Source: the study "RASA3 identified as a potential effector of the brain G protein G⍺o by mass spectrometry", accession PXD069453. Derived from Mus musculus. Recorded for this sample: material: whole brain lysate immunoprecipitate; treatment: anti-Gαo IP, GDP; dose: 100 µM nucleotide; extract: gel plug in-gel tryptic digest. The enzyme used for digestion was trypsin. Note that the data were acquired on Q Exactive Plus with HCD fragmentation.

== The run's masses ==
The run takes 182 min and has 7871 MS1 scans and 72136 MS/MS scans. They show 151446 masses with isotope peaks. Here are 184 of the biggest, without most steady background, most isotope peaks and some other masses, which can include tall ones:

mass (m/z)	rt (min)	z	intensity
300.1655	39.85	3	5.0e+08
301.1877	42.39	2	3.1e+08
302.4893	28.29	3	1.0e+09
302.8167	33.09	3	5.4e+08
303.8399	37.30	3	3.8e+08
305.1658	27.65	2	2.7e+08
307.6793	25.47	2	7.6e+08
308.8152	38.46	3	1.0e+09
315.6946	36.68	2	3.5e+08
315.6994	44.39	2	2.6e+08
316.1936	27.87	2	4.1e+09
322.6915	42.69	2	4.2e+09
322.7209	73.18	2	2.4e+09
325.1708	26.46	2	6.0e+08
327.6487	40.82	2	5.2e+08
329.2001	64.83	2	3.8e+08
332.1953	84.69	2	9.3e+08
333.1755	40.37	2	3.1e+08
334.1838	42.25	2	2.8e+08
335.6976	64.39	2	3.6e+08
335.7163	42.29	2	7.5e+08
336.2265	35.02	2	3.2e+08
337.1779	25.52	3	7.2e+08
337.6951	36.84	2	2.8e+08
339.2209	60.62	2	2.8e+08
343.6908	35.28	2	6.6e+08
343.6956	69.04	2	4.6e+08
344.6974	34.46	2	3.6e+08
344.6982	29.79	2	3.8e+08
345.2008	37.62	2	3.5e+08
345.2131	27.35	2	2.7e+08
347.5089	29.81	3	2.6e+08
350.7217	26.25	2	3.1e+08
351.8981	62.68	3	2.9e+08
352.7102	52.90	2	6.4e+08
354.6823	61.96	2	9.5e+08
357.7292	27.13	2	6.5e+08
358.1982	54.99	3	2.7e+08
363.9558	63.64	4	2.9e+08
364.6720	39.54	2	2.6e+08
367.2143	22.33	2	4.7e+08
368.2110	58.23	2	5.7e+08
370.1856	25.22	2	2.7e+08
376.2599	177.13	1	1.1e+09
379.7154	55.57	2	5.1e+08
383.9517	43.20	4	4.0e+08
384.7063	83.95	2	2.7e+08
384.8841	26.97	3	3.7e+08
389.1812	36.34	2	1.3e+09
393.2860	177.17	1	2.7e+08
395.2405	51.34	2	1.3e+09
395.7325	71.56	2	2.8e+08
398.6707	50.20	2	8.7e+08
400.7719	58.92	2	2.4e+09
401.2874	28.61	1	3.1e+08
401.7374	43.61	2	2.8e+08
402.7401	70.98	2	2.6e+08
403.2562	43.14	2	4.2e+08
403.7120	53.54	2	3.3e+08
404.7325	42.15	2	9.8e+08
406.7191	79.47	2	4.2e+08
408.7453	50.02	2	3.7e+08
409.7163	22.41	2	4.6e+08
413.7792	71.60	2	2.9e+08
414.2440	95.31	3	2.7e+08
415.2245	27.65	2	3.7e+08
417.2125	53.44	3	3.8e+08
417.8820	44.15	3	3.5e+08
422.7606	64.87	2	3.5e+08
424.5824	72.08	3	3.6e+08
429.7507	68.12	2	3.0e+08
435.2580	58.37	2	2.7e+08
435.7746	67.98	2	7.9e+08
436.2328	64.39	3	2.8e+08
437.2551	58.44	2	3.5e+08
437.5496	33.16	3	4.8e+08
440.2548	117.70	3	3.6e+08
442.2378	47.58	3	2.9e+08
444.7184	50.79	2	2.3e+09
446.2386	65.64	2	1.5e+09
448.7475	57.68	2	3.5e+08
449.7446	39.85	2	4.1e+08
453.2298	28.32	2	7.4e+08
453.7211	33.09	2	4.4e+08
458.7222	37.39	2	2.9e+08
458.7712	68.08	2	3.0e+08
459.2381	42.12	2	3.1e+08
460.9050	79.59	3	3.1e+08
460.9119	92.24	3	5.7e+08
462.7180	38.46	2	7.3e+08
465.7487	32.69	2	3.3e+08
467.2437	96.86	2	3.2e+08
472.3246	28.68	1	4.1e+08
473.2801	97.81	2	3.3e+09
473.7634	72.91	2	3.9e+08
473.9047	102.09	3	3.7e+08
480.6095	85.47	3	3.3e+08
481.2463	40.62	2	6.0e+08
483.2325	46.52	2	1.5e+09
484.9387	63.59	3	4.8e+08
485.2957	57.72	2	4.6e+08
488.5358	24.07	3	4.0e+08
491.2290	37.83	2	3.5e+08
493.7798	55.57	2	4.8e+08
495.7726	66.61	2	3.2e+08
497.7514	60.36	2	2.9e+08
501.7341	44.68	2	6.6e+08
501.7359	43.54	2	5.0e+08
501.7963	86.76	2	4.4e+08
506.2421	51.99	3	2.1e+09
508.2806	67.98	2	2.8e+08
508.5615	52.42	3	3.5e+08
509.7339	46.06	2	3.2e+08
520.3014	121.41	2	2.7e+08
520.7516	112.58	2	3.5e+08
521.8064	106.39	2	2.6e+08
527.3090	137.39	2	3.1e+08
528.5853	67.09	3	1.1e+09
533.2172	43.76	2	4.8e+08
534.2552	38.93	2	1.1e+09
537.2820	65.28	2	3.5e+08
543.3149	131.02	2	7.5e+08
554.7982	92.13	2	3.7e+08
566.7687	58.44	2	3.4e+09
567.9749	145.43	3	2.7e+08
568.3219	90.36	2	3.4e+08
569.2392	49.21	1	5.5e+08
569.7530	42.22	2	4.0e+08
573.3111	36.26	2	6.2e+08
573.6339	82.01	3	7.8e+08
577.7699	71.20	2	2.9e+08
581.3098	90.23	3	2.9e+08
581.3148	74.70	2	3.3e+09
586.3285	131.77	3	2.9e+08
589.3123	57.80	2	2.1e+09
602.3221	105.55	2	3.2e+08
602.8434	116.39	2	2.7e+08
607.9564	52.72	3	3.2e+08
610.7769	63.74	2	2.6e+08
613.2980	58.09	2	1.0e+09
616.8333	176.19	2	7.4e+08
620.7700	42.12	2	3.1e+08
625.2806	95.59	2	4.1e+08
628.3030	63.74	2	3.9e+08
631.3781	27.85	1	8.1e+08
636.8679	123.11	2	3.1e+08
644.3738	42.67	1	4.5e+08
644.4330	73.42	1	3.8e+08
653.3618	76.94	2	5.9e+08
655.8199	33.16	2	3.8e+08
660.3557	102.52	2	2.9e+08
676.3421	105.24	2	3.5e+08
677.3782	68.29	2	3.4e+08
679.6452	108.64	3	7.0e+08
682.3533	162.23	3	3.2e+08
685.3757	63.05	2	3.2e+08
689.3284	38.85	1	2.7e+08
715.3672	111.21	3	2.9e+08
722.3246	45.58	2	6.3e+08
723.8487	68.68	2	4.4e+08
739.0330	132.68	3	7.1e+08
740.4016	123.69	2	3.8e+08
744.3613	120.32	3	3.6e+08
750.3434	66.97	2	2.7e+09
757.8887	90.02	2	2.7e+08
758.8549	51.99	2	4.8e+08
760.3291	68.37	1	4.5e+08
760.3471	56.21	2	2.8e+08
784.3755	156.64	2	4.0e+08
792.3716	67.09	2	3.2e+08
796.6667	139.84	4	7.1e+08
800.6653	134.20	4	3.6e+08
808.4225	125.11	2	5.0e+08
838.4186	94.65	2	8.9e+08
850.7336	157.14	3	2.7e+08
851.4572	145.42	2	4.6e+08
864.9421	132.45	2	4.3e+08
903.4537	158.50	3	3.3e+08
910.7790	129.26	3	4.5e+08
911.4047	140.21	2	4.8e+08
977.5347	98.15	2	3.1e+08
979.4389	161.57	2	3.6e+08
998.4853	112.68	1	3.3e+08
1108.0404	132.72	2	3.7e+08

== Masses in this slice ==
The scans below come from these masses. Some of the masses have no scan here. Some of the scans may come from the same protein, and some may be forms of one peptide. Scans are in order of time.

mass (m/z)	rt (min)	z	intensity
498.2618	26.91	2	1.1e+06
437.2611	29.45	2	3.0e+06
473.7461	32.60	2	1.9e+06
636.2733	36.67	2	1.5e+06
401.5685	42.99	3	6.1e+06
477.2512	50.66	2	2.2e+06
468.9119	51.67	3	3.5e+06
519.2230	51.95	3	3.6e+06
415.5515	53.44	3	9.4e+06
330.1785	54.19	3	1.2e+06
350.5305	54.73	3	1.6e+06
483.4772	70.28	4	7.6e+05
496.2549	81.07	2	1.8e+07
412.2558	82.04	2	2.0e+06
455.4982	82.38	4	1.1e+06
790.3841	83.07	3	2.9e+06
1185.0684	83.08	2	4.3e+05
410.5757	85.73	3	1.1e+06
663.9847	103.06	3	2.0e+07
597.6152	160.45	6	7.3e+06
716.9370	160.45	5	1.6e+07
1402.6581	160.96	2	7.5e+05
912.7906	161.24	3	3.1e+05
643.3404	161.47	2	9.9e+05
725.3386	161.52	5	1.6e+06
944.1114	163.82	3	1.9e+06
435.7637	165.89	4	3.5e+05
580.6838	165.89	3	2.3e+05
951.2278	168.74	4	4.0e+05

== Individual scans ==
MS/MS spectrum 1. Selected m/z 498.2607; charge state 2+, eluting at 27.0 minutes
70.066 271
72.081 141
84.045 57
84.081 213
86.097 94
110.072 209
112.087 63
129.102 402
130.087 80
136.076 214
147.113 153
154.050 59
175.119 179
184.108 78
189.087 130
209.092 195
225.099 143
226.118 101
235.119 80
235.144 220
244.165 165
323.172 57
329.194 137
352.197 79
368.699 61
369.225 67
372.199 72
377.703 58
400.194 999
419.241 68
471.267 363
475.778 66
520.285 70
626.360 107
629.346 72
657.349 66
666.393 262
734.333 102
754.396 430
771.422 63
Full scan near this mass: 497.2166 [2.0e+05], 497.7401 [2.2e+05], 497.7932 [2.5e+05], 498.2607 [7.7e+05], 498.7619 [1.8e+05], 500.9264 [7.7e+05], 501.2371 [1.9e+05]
What it could be:
1. SHSTEPLPK 90%
From: Neuronal tyrosine-phosphorylated phosphoinositide-3-kinase adapter 2 (Nyap2, Q8BM65)
Marked peaks: imm(P) at 70.066 | imm(E-H2O) at 84.045 | imm(K-NH3) at 84.081 | imm(L/I) at 86.097 | imm(H) at 110.072 | y1-H2O at 129.102 | y1-NH3 at 130.087 | y1 at 147.113 | b2 at 225.099 | y2 at 244.165 | y7-NH3++ at 377.703 | y6-H2O at 666.393 | b7-H2O at 734.333 | y7-NH3 at 754.396 | y7 at 771.422

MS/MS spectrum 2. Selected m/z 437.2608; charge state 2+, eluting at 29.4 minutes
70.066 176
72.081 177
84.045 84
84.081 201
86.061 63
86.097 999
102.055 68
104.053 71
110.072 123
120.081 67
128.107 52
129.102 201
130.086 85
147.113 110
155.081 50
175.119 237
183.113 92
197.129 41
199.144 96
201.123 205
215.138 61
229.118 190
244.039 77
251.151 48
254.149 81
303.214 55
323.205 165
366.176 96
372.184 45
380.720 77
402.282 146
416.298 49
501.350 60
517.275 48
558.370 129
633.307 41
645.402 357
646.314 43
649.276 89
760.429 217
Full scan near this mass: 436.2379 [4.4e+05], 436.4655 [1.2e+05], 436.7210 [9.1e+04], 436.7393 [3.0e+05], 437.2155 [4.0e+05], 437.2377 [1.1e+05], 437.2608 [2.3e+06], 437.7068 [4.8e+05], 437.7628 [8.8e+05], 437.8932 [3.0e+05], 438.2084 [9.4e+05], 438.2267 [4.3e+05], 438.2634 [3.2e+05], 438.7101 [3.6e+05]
What it could be:
1. LDSGVVKR 99%
From: Serine/threonine-protein kinase DCLK1 (Dclk1, Q9JLM8) (or a close relative)
Marked peaks: imm(V) at 72.081 | imm(K-NH3) at 84.081 | imm(L/I) at 86.097 | y1 at 175.119 | internal VV at 199.144 | a2 at 201.123 | b2 at 229.118 | y2 at 303.214 | y6++ at 323.205 | y7++ at 380.720 | y3 at 402.282 | y4 at 501.350 | y5 at 558.370 | y6 at 645.402 | y7 at 760.429

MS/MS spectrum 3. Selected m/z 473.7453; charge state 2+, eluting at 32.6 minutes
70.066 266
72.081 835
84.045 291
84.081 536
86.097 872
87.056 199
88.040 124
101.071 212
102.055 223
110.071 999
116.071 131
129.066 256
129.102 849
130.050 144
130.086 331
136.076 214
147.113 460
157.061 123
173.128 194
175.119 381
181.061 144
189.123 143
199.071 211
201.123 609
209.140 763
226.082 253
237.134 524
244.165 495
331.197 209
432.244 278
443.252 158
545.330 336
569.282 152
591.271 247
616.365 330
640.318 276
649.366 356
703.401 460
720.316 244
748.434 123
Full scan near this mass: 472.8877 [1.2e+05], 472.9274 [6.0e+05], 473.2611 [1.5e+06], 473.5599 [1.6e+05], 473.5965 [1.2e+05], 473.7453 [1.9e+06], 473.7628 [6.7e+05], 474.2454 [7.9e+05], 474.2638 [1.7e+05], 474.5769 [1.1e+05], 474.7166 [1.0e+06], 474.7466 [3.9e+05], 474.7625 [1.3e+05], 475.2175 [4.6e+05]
What it could be:
1. [Acetyl]-NSSAITSPK 90%
From: Calcium/calmodulin-dependent protein kinase type II subunit beta (Camk2b, P28652)
Marked peaks: imm(P) at 70.066 | imm(K-NH3) at 84.081 | imm(L/I) at 86.097 | imm(N) at 87.056 | a1 at 129.066 | y1-H2O at 129.102 | y1-NH3 at 130.086 | y1 at 147.113 | b1 at 157.061 | b2-H2O at 226.082 | y2 at 244.165 | y3 at 331.197 | y4 at 432.244 | y5 at 545.330 | y6 at 616.365 | y7 at 703.401

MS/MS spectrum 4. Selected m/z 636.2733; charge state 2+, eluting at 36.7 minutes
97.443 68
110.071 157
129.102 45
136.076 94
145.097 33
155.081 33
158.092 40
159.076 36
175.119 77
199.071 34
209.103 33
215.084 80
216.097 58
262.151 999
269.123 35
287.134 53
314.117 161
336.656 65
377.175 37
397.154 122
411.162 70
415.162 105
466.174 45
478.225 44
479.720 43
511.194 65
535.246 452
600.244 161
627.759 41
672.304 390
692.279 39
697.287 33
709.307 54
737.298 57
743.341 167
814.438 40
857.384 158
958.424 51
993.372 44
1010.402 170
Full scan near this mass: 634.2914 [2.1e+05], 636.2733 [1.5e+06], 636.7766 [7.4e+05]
What it could be:
1. C[Pyro-carbamidomethyl]VATNAHGTDSR 70%
From: Intercellular adhesion molecule 5 (Icam5, Q60625), if the peptide is right
Marked peaks: imm(H) at 110.071 | y1-NH3 at 158.092 | internal GT at 159.076 | y1 at 175.119 | internal AH at 209.103 | a2 at 215.084 | internal TN at 216.097 | y2 at 262.151 | internal ATN-H2O at 269.123 | internal ATN at 287.134 | b3 at 314.117 | y6++ at 336.656 | y3 at 377.175 | b4-H2O at 397.154 | internal HGTD at 411.162 | b4 at 415.162 | y4 at 478.225 | y9++ at 479.720 | b5-H2O at 511.194 | y5 at 535.246 | b6 at 600.244 | p-NH3++ at 627.759 | y6 at 672.304 | a7 at 709.307 | b7 at 737.298 | y7 at 743.341 | y8 at 857.384 | y9 at 958.424 | b10-NH3 at 993.372 | b10 at 1010.402

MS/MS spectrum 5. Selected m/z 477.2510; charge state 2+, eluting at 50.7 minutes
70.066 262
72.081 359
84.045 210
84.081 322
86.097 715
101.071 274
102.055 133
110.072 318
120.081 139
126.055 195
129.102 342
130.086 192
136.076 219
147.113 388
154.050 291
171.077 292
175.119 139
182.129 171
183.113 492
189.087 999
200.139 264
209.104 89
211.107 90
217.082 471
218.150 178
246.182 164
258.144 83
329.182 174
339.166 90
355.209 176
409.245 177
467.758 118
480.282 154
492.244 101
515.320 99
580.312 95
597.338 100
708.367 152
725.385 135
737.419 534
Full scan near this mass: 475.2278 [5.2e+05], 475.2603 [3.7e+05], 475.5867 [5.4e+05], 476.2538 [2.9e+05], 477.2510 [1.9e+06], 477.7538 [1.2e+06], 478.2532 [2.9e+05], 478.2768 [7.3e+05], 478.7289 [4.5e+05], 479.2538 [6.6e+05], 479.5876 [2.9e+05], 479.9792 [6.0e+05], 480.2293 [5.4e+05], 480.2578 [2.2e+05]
What it could be:
1. SEGSLAYVK 99%
From: Exocyst complex component 2 (Exoc2, Q9D4H1)
Marked peaks: imm(V) at 72.081 | imm(E-H2O) at 84.045 | imm(K-NH3) at 84.081 | imm(L/I) at 86.097 | imm(E) at 102.055 | y1-H2O at 129.102 | y1-NH3 at 130.086 | imm(Y) at 136.076 | y1 at 147.113 | a2 at 189.087 | b2 at 217.082 | y2 at 246.182 | internal GSL at 258.144 | internal GSLA at 329.182 | y3 at 409.245 | y4 at 480.282 | y7 at 737.419

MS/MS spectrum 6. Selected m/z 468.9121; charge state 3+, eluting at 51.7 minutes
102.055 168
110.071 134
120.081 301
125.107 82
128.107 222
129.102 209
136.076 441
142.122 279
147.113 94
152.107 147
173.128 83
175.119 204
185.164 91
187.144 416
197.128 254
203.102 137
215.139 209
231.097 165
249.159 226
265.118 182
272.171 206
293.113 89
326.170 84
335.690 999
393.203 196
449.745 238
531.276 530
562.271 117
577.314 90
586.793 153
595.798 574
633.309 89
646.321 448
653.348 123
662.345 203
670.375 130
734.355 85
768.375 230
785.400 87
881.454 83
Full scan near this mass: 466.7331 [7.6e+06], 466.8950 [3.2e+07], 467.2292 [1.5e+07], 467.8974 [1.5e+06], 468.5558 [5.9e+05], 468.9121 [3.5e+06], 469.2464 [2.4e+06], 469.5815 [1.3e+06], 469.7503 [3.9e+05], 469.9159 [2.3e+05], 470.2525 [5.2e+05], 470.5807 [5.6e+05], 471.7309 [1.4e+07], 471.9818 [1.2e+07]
What it could be:
1. LTQ[Deamidated]YIDGQGRPR 99%
From: Calcium/calmodulin-dependent protein kinase type II subunit beta (Camk2b, P28652) (or a close relative)
Marked peaks: imm(Y) at 136.076 | y1 at 175.119 | a2 at 187.144 | b2-H2O at 197.128 | internal TQ[Deamidated]-CO at 203.102 | b2 at 215.139 | internal TQ[Deamidated] at 231.097 | internal Q[Deamidated]Y-CO at 265.118 | y2 at 272.171 | internal Q[Deamidated]Y at 293.113 | b3-H2O at 326.170 | y6++ at 335.690 | y7++ at 393.203 | y8++ at 449.745 | y9++ at 531.276 | y10-H2O++ at 586.793 | y10++ at 595.798 | y11++ at 646.321 | y6-NH3 at 653.348 | y6 at 670.375 | y7-NH3 at 768.375 | y7 at 785.400 | y8-NH3 at 881.454

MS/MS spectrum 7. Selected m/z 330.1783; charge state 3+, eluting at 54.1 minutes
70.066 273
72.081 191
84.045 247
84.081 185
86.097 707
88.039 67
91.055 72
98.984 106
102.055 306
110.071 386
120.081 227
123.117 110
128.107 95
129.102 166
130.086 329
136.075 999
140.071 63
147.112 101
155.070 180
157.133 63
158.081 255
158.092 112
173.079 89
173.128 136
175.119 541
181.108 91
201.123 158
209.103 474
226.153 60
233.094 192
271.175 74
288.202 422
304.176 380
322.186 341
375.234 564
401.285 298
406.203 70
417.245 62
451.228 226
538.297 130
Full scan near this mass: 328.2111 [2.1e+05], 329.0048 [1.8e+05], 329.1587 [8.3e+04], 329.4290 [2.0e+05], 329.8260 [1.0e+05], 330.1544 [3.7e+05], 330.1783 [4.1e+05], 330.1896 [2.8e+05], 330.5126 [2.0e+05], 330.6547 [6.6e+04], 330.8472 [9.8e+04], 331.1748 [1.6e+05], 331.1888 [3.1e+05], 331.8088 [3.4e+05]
What it could be:
1. HALEYSLR 99%
From: Limbic system-associated membrane protein (Lsamp, Q8BLK3)
Marked peaks: imm(E-H2O) at 84.045 | imm(L/I) at 86.097 | imm(E) at 102.055 | imm(H) at 110.071 | imm(Y) at 136.075 | y1-NH3 at 158.092 | internal SL-CO at 173.128 | y1 at 175.119 | a2 at 181.108 | internal SL at 201.123 | b2 at 209.103 | y2-NH3 at 271.175 | y2 at 288.202 | b3-H2O at 304.176 | b3 at 322.186 | y3 at 375.234 | b4 at 451.228 | y4 at 538.297

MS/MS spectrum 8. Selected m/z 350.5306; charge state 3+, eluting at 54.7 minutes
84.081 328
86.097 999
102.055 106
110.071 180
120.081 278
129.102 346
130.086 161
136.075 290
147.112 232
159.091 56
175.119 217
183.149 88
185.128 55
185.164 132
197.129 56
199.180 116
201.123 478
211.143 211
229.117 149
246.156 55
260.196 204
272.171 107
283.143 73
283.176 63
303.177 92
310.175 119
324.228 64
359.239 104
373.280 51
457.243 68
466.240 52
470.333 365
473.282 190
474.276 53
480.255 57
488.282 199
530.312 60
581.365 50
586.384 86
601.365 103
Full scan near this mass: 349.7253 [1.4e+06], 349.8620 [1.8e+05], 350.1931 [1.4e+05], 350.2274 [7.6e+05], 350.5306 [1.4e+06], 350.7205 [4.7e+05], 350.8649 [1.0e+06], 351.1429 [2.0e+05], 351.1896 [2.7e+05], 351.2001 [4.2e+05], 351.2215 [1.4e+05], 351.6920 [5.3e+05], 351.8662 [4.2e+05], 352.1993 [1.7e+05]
What it could be:
1. HKVDLFYK 99%
From: Dedicator of cytokinesis protein 3 (Dock3, Q8CIQ7)
Marked peaks: imm(K-NH3) at 84.081 | imm(L/I) at 86.097 | imm(H) at 110.071 | imm(F) at 120.081 | y1-H2O at 129.102 | y1-NH3 at 130.086 | imm(Y) at 136.075 | y1 at 147.112 | y2 at 310.175 | y3 at 457.243 | b4 at 480.255

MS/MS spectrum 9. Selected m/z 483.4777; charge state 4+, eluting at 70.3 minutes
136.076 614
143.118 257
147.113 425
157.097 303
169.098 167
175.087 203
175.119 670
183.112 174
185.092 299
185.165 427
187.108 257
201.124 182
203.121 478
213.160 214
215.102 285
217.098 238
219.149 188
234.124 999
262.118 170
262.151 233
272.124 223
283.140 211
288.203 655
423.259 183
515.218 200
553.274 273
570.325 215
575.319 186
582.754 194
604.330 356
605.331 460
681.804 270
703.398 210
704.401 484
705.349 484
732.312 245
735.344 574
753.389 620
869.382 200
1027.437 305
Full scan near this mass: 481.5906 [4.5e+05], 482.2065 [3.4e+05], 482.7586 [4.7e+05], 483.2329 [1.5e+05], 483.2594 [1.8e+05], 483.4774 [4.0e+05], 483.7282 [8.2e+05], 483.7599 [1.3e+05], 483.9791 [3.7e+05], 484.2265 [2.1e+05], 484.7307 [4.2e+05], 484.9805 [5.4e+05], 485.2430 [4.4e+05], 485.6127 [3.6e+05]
What it could be:
1. VN[Deamidated]GLPSPTHSAHC[Carbamidomethyl]SFYR 95%
From: Serine/threonine-protein kinase DCLK1 (Dclk1, Q9JLM8)
Marked peaks: imm(Y) at 136.076 | y1 at 175.119 | a2 at 187.108 | b2 at 215.102 | b3 at 272.124 | y9++ at 582.754 | y11++ at 681.804 | y5 at 732.312 | y8 at 1027.437

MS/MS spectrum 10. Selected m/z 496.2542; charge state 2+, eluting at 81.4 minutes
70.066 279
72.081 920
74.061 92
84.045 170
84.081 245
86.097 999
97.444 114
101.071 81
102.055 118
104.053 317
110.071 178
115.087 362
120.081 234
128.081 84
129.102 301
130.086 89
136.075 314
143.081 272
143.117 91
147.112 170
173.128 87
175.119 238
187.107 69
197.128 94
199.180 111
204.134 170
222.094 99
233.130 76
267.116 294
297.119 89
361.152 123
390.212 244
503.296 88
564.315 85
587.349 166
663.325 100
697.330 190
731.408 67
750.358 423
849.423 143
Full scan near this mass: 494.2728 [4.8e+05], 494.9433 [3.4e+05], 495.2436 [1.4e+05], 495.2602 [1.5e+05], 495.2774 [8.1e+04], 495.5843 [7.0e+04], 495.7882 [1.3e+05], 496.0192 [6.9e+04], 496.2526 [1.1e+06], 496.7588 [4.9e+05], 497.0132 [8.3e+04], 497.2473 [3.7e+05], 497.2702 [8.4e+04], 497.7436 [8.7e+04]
What it could be:
1. AAVSC[Carbamidomethyl]LWGK 99%
From: Hemoglobin subunit beta-1 (Hbb-b1, P02088) (or a close relative)
Marked peaks: imm(V) at 72.081 | imm(K-NH3) at 84.081 | imm(L/I) at 86.097 | a2 at 115.087 | y1-H2O at 129.102 | y1-NH3 at 130.086 | b2 at 143.081 | y1 at 147.112 | y2-NH3 at 187.107 | y2 at 204.134 | internal SC[Carbamidomethyl]L at 361.152 | y3 at 390.212 | y4 at 503.296 | y5 at 663.325 | y6 at 750.358 | y7 at 849.423

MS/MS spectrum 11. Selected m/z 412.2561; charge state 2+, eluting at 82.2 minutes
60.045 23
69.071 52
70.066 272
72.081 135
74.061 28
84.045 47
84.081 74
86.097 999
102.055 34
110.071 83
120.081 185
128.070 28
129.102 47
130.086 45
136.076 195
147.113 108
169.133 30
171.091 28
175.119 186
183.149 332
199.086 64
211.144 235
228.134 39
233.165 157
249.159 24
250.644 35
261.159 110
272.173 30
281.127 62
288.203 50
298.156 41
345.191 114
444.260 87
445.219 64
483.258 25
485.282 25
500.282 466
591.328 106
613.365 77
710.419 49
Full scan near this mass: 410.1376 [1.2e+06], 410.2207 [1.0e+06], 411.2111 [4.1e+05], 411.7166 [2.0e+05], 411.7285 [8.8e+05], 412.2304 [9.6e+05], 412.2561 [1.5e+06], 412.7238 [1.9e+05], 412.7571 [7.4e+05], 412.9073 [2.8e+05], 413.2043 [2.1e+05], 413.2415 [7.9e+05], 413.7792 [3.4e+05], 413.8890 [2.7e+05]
What it could be:
1. LPIPIDR 70%
From: Dedicator of cytokinesis protein 3 (Dock3, Q8CIQ7), if the peptide is right
Marked peaks: imm(P) at 70.066 | imm(L/I) at 86.097 | y1 at 175.119 | a2 at 183.149 | b2 at 211.144 | y4++ at 250.644 | y4-NH3 at 483.258 | y4 at 500.282 | y5 at 613.365 | y6 at 710.419

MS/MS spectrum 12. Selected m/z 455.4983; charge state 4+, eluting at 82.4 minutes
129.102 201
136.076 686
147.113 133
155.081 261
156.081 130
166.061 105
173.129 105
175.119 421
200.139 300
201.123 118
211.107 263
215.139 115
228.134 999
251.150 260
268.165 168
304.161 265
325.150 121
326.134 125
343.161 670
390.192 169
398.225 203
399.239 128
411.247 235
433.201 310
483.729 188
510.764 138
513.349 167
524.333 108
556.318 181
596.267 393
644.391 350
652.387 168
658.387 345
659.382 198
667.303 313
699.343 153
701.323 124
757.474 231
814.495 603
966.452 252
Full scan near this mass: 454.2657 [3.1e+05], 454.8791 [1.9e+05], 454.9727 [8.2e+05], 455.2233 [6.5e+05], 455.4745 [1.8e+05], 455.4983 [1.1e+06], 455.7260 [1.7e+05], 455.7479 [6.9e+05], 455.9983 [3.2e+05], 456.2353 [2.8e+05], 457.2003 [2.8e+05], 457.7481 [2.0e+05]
What it could be:
1. RLEHGEGLQFGAIHVR 90%
From: Hydroxyacylglutathione hydrolase-like protein (Haghl, Q9DB32)
Marked peaks: y1 at 175.119 | b7++ at 390.192 | b3 at 399.239 | y3 at 411.247 | b9++ at 510.764 | y4 at 524.333 | y6 at 652.387

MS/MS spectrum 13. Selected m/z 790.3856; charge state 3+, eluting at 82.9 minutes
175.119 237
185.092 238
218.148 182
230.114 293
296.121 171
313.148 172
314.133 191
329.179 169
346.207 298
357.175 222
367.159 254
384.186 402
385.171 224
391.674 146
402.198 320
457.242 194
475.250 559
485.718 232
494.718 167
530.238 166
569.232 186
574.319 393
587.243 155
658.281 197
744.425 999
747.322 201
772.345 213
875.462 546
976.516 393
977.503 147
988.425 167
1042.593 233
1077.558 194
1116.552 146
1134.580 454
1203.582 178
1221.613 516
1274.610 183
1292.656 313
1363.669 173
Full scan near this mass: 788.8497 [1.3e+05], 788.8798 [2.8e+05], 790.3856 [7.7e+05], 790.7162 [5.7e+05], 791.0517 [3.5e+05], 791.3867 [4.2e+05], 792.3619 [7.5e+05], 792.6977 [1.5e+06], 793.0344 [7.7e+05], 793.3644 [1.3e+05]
What it could be:
1. QTTAPATM[Oxidation]STAASGTTMGLVEQAK 99%
From: Calcium/calmodulin-dependent protein kinase type II subunit beta (Camk2b, P28652)
Marked peaks: y2 at 218.148 | b2 at 230.114 | b3-H2O at 313.148 | b3-NH3 at 314.133 | y3-NH3 at 329.179 | y3 at 346.207 | internal VEQ at 357.175 | b4-H2O at 384.186 | b4-NH3 at 385.171 | b4 at 402.198 | y4-H2O at 457.242 | y4 at 475.250 | y5 at 574.319 | y7 at 744.425 | y8 at 875.462 | y9 at 976.516 | y10 at 1077.558 | y11 at 1134.580 | y12 at 1221.613 | y13 at 1292.656

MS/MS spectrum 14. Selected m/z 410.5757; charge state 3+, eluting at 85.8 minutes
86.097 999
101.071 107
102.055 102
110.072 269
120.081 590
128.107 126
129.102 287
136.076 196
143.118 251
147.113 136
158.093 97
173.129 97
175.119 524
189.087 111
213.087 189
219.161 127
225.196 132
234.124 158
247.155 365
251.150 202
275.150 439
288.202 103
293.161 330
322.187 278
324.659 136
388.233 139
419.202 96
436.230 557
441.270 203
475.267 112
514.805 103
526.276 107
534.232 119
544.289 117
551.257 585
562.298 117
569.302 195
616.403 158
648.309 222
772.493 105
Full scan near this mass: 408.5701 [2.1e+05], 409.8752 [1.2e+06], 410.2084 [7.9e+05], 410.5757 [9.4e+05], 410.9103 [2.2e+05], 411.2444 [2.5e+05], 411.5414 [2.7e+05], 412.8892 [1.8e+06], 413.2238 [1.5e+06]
What it could be:
1. LSEQGVLDKLK 60%
From: a variant or close relative of Glutamate receptor 2 (Gria2, P23819), if the peptide is right
Marked peaks: imm(L/I) at 86.097 | imm(Q) at 101.071 | imm(E) at 102.055 | y1-H2O at 129.102 | y1 at 147.113 | a2 at 173.129 | y5 at 616.403 | y7 at 772.493

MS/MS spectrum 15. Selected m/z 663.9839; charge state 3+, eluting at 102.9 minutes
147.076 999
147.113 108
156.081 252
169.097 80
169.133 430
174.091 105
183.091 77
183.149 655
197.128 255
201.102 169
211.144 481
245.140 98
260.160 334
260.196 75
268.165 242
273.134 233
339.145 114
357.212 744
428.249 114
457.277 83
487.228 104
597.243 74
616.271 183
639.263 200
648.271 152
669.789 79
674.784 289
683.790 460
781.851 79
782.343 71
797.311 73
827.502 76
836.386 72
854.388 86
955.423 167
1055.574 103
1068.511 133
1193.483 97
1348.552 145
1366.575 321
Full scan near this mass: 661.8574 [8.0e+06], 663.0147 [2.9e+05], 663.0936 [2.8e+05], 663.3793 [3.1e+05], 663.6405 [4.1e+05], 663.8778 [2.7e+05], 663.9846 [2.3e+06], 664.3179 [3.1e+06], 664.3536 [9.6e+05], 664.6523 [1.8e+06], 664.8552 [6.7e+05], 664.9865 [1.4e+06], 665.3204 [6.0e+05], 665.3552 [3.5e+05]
What it could be:
1. [Acetyl]-WQNVHFHC[Carbamidomethyl]SGAPVAPLQ 40%
From: Calcium/calmodulin-dependent protein kinase type II subunit beta (Camk2b, P28652), if the peptide is right
Marked peaks: y1 at 147.076 | internal AP at 169.097 | internal PV-CO at 169.133 | internal PL-CO at 183.149 | internal PV at 197.128 | a1 at 201.102 | internal PL at 211.144 | y2 at 260.160 | internal APV at 268.165 | b2-H2O at 339.145 | y3 at 357.212 | y4 at 428.249 | b7-H2O++ at 487.228 | b10-H2O++ at 639.263 | b10++ at 648.271 | b11-H2O++ at 674.784 | b11++ at 683.790 | b13++ at 781.851 | b6-H2O at 836.386 | b6 at 854.388 | b11-H2O at 1348.552 | b11 at 1366.575

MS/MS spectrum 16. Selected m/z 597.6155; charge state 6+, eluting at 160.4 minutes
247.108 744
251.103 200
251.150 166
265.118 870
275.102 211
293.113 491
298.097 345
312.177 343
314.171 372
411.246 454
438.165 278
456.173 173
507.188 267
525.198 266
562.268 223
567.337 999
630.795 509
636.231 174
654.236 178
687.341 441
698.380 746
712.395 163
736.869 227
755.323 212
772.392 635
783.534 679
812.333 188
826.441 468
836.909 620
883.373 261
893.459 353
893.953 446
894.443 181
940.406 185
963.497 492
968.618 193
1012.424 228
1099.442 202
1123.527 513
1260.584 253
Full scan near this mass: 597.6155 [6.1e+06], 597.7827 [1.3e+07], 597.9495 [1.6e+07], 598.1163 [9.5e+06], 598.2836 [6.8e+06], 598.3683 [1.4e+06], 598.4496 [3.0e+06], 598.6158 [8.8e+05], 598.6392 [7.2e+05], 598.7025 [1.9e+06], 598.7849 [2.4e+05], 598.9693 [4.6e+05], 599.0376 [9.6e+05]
What it could be:
1. EYYSEADASHC[Carbamidomethyl]IQQILEAVLHC[Carbamidomethyl]HQMGVVHR 99%
From: Calcium/calmodulin-dependent protein kinase type II subunit beta (Camk2b, P28652) (or a close relative)
Marked peaks: internal YS at 251.103 | internal LH at 251.150 | a2 at 265.118 | b2-H2O at 275.102 | b2 at 293.113 | internal HC[Carbamidomethyl] at 298.097 | y2 at 312.177 | internal LEA at 314.171 | y3 at 411.246 | b3-H2O at 438.165 | b3 at 456.173 | b4-H2O at 525.198 | y9++ at 562.268 | y5 at 567.337 | y10++ at 630.795 | b5-H2O at 654.236 | y11++ at 687.341 | y6 at 698.380 | y12++ at 736.869 | y13++ at 772.392 | y7 at 826.441 | y14++ at 836.909 | y15++ at 893.459 | y15++ M+1 at 893.953 | y8 at 963.497 | y9 at 1123.527 | y10 at 1260.584

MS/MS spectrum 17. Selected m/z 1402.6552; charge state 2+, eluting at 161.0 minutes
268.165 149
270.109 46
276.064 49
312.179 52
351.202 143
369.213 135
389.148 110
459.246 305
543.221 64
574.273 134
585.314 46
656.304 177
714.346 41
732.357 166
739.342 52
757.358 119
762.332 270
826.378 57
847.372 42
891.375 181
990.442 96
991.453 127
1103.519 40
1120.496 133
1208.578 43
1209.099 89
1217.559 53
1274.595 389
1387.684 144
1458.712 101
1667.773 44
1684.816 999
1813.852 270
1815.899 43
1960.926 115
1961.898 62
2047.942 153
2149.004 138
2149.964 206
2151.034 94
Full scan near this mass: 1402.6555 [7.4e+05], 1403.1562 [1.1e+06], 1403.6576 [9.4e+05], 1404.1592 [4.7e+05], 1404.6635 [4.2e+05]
What it could be:
1. IC[Carbamidomethyl]DPGLTSFEPEALGNLVEGMDFHR 99%
From: Calcium/calmodulin-dependent protein kinase type II subunit beta (Camk2b, P28652)
Marked peaks: internal PGL at 268.165 | internal DPG at 270.109 | internal C[Carbamidomethyl]D at 276.064 | y2 at 312.179 | internal PGLT at 369.213 | b3 at 389.148 | y3 at 459.246 | b5 at 543.221 | y4 at 574.273 | b6 at 656.304 | b7-H2O at 739.342 | b7 at 757.358 | y6 at 762.332 | b8-H2O at 826.378 | y7 at 891.375 | y8 at 990.442 | b9 at 991.453 | y9 at 1103.519 | b10 at 1120.496 | y22++ at 1208.578 | b11 at 1217.559 | y11 at 1274.595 | y12 at 1387.684 | y13 at 1458.712 | y15-NH3 at 1667.773 | y15 at 1684.816 | y16 at 1813.852 | y17 at 1960.926 | y18 at 2047.942 | y19 at 2149.004

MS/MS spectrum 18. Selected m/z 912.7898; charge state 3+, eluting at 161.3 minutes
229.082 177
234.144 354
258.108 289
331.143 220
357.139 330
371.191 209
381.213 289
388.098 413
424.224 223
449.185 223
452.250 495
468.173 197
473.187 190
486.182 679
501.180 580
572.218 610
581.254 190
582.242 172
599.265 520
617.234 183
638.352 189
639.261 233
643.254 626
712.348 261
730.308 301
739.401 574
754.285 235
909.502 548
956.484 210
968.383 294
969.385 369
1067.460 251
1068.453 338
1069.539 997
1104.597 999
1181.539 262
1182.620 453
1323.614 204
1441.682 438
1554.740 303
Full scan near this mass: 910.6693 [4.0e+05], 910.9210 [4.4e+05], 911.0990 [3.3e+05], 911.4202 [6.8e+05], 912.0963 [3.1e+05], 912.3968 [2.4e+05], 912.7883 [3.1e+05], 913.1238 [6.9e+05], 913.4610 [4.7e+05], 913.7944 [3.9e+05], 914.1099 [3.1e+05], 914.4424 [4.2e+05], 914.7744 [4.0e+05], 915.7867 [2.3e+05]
What it could be:
1. [Acetyl]-ADQELLLYSHDNIIC[Carbamidomethyl]GITSVAFSK 45%
From: Guanine nucleotide-binding protein subunit beta-4 (Gnb4, P29387), if the peptide is right
Marked peaks: b2 at 229.082 | y2 at 234.144 | internal QE at 258.108 | internal IC[Carbamidomethyl]G at 331.143 | b3 at 357.139 | internal QEL at 371.191 | y3 at 381.213 | y4 at 452.250 | b4-H2O at 468.173 | b4 at 486.182 | b5-H2O at 581.254 | b5-NH3 at 582.242 | b5 at 599.265 | y6 at 638.352 | b6 at 712.348 | y7 at 739.401 | y9 at 909.502 | y17++ at 956.484 | y10 at 1069.539 | y11 at 1182.620 | b12 at 1441.682 | b13 at 1554.740

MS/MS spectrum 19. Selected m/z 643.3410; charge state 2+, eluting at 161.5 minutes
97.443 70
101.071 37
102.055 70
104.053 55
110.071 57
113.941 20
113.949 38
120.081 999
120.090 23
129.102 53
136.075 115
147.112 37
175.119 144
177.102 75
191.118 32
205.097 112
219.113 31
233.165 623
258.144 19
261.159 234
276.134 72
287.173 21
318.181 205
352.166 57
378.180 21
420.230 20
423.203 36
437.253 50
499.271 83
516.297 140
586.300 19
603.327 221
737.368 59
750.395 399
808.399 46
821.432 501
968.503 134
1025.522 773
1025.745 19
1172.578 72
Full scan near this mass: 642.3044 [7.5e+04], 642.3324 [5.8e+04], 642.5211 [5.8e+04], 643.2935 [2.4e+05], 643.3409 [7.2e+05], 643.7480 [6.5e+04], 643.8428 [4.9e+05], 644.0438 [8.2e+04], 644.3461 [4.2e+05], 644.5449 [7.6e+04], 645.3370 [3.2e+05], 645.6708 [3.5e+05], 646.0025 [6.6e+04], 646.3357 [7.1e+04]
What it could be:
1. LFGFAFSPLMR 99%
From: Dedicator of cytokinesis protein 3 (Dock3, Q8CIQ7)
Marked peaks: imm(M) at 104.053 | imm(F) at 120.081 | y1 at 175.119 | internal FG-CO at 177.102 | internal FA-CO at 191.118 | internal FG at 205.097 | internal FA at 219.113 | a2 at 233.165 | b2 at 261.159 | internal GFA at 276.134 | b3 at 318.181 | internal FGF at 352.166 | internal FGFA at 423.203 | y4-NH3 at 499.271 | y4 at 516.297 | y5-NH3 at 586.300 | y5 at 603.327 | y6 at 750.395 | y7 at 821.432 | y8 at 968.503 | y9 at 1025.522

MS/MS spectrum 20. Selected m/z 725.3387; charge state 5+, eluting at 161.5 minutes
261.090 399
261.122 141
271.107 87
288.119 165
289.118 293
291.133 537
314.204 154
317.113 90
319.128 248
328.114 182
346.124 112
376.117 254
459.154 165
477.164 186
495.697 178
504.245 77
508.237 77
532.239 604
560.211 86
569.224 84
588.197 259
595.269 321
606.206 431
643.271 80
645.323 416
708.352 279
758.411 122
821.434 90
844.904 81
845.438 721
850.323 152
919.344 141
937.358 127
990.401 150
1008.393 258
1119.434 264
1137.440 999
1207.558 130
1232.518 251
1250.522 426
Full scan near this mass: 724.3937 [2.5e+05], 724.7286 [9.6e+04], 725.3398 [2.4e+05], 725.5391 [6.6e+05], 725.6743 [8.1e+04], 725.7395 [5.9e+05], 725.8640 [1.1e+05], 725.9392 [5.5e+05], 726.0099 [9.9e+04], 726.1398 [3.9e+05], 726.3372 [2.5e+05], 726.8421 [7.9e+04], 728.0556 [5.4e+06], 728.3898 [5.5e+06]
What it could be:
1. [Delta:H(2)C(2)]-EYYSEADASHC[Carbamidomethyl]IQQILEAVLHC[Carbamidomethyl]HQM[Oxidation]GVVHR 35%
From: Calcium/calmodulin-dependent protein kinase type II subunit beta (Camk2b, P28652) (or a close relative), if the peptide is right
Marked peaks: a2 at 291.133 | b2 at 319.128 | b4 at 569.224 | y14++ at 844.904 | b8-H2O at 937.358

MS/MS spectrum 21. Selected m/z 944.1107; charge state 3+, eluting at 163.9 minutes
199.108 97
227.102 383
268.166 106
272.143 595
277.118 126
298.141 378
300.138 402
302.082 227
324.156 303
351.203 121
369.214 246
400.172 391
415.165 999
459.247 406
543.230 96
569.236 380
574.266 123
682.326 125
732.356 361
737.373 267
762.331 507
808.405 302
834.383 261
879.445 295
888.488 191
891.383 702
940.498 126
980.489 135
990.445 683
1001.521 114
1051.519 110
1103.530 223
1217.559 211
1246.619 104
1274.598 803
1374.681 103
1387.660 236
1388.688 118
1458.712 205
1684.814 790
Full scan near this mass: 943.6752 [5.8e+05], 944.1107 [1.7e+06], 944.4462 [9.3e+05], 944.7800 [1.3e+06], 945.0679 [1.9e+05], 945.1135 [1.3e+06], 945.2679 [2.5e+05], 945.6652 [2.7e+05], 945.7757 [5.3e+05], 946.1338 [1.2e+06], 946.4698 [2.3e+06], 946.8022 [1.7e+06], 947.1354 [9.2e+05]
Relative to scan 17, this peptide measures about 26.01 Da heavier. Recurring here: that scan's y6, y7, y8, y9, y11, y12, y13 and y15. Shifted by that mass: that scan's b3 to 415.165, b5 to 569.236, b6 to 682.326.
What it could be:
1. [Delta:H(2)C(2)]-IC[Carbamidomethyl]DPGLTSFEPEALGNLVEGMDFHR 90%
From: Calcium/calmodulin-dependent protein kinase type II subunit beta (Camk2b, P28652)
Marked peaks: internal EP-CO at 199.108 | internal EP at 227.102 | internal PGL at 268.166 | a2 at 272.143 | internal FE at 277.118 | internal PEA at 298.141 | b2 at 300.138 | internal PGLT at 369.214 | b3 at 415.165 | y3 at 459.247 | b5 at 569.236 | y4 at 574.266 | b6 at 682.326 | y6 at 762.331 | y15-NH3++ at 834.383 | y7 at 891.383 | y8 at 990.445 | y9 at 1103.530 | y10 at 1217.559 | y11 at 1274.598 | y12 at 1387.660 | y13 at 1458.712 | y15 at 1684.814

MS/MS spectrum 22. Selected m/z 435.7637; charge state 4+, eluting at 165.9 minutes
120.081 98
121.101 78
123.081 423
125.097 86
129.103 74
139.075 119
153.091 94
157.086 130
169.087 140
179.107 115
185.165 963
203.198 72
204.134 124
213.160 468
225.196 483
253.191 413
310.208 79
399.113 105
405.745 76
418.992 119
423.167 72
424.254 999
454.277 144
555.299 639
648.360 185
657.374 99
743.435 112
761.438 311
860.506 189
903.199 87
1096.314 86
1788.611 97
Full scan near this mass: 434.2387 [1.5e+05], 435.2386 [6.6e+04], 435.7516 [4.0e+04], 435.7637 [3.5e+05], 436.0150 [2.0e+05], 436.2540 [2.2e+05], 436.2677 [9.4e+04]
What it could be:
1. [Delta:H(2)C(2)]-LLGNMIVIVLGHHLGK 90%
From: Hemoglobin subunit beta-1 (Hbb-b1, P02088) (or a close relative)
Marked peaks: y1-H2O at 129.103 | internal IV-CO at 185.165 | y2 at 204.134 | internal IV at 213.160 | a2 at 225.196 | b2 at 253.191 | b3 at 310.208 | b4 at 424.254 | y4 at 454.277 | b5 at 555.299 | y6 at 648.360 | y7 at 761.438 | y8 at 860.506

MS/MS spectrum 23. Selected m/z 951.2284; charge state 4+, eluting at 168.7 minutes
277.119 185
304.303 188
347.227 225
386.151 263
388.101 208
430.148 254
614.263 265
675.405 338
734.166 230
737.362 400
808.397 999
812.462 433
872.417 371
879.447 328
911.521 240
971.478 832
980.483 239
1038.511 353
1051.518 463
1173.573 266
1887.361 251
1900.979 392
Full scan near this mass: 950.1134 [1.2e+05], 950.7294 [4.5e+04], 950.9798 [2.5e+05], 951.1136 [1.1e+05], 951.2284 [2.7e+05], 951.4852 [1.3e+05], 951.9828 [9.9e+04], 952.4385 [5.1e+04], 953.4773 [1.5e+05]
What it could be:
1. LAEKEDWVVDNEGLTSLPC[Carbamidomethyl]QFEQSIVHSLQSLK at M+2 55%
From: Exocyst complex component 2 (Exoc2, Q9D4H1), if the peptide is right
Marked peaks: y3 at 347.227 | internal PC[Carbamidomethyl]Q at 386.151 | y6 at 675.405 | y7 at 812.462 | b7 at 872.417 | y8 at 911.521 | b8 at 971.478 | y16 at 1900.979

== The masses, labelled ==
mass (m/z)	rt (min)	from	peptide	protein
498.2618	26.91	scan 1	SHSTEPLPK	Nyap2
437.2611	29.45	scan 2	LDSGVVKR	Dclk1 (or a close relative)
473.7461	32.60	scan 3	[Acetyl]-NSSAITSPK	Camk2b
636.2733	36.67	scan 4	C[Pyro-carbamidomethyl]VATNAHGTDSR (uncertain)	Icam5, if the peptide is right
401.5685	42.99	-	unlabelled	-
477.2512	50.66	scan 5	SEGSLAYVK	Exoc2
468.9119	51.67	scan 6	LTQ[Deamidated]YIDGQGRPR	Camk2b (or a close relative)
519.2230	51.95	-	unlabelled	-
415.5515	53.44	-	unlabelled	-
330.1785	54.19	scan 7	HALEYSLR	Lsamp
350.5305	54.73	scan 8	HKVDLFYK	Dock3
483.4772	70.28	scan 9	VN[Deamidated]GLPSPTHSAHC[Carbamidomethyl]SFYR	Dclk1
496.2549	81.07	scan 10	AAVSC[Carbamidomethyl]LWGK	Hbb-b1 (or a close relative)
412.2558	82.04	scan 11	LPIPIDR (uncertain)	Dock3, if the peptide is right
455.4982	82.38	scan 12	RLEHGEGLQFGAIHVR	Haghl
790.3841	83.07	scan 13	QTTAPATM[Oxidation]STAASGTTMGLVEQAK	Camk2b
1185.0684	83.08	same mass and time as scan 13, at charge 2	QTTAPATM[Oxidation]STAASGTTMGLVEQAK	Camk2b
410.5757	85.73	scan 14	LSEQGVLDKLK (uncertain)	a variant or close relative of Gria2, if the peptide is right
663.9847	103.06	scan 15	[Acetyl]-WQNVHFHC[Carbamidomethyl]SGAPVAPLQ (only a guess)	Camk2b, if the peptide is right
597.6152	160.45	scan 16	EYYSEADASHC[Carbamidomethyl]IQQILEAVLHC[Carbamidomethyl]HQMGVVHR	Camk2b (or a close relative)
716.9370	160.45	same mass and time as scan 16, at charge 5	EYYSEADASHC[Carbamidomethyl]IQQILEAVLHC[Carbamidomethyl]HQMGVVHR	Camk2b (or a close relative)
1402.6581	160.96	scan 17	IC[Carbamidomethyl]DPGLTSFEPEALGNLVEGMDFHR	Camk2b
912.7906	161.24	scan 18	[Acetyl]-ADQELLLYSHDNIIC[Carbamidomethyl]GITSVAFSK (only a guess)	Gnb4, if the peptide is right
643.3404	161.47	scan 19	LFGFAFSPLMR	Dock3
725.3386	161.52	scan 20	[Delta:H(2)C(2)]-EYYSEADASHC[Carbamidomethyl]IQQILEAVLHC[Carbamidomethyl]HQM[Oxidation]GVVHR (only a guess)	Camk2b (or a close relative), if the peptide is right
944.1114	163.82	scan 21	[Delta:H(2)C(2)]-IC[Carbamidomethyl]DPGLTSFEPEALGNLVEGMDFHR	Camk2b
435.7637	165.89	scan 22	[Delta:H(2)C(2)]-LLGNMIVIVLGHHLGK	Hbb-b1 (or a close relative)
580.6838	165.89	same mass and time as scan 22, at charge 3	[Delta:H(2)C(2)]-LLGNMIVIVLGHHLGK	Hbb-b1 (or a close relative)
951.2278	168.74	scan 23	LAEKEDWVVDNEGLTSLPC[Carbamidomethyl]QFEQSIVHSLQSLK at M+2 (uncertain)	Exoc2, if the peptide is right

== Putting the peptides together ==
- Scans 2 and 9: 2 peptides of Serine/threonine-protein kinase DCLK1 (Dclk1, Q9JLM8). These scans cover residues 27-43 and 226-233 of its 756 residues. 1 of the peptides could also come from a close relative.
- Scans 3, 6, 13, 16, 17 and 21: 5 peptides of Calcium/calmodulin-dependent protein kinase type II subunit beta (Camk2b, P28652). These scans cover residues 106-135, 319-342, 361-369, 436-460 and 498-509 of its 542 residues. 2 of the peptides could also come from a close relative. Scans 15 and 20 may belong here too.
- Scans 8 and 19: 2 peptides of Dedicator of cytokinesis protein 3 (Dock3, Q8CIQ7). These scans cover residues 107-114 and 522-532 of its 2027 residues. Scan 11 may belong here too.
- Scans 10 and 22: 2 peptides of Hemoglobin subunit beta-1 (Hbb-b1, P02088). These scans cover residues 10-18 and 106-121 of its 147 residues.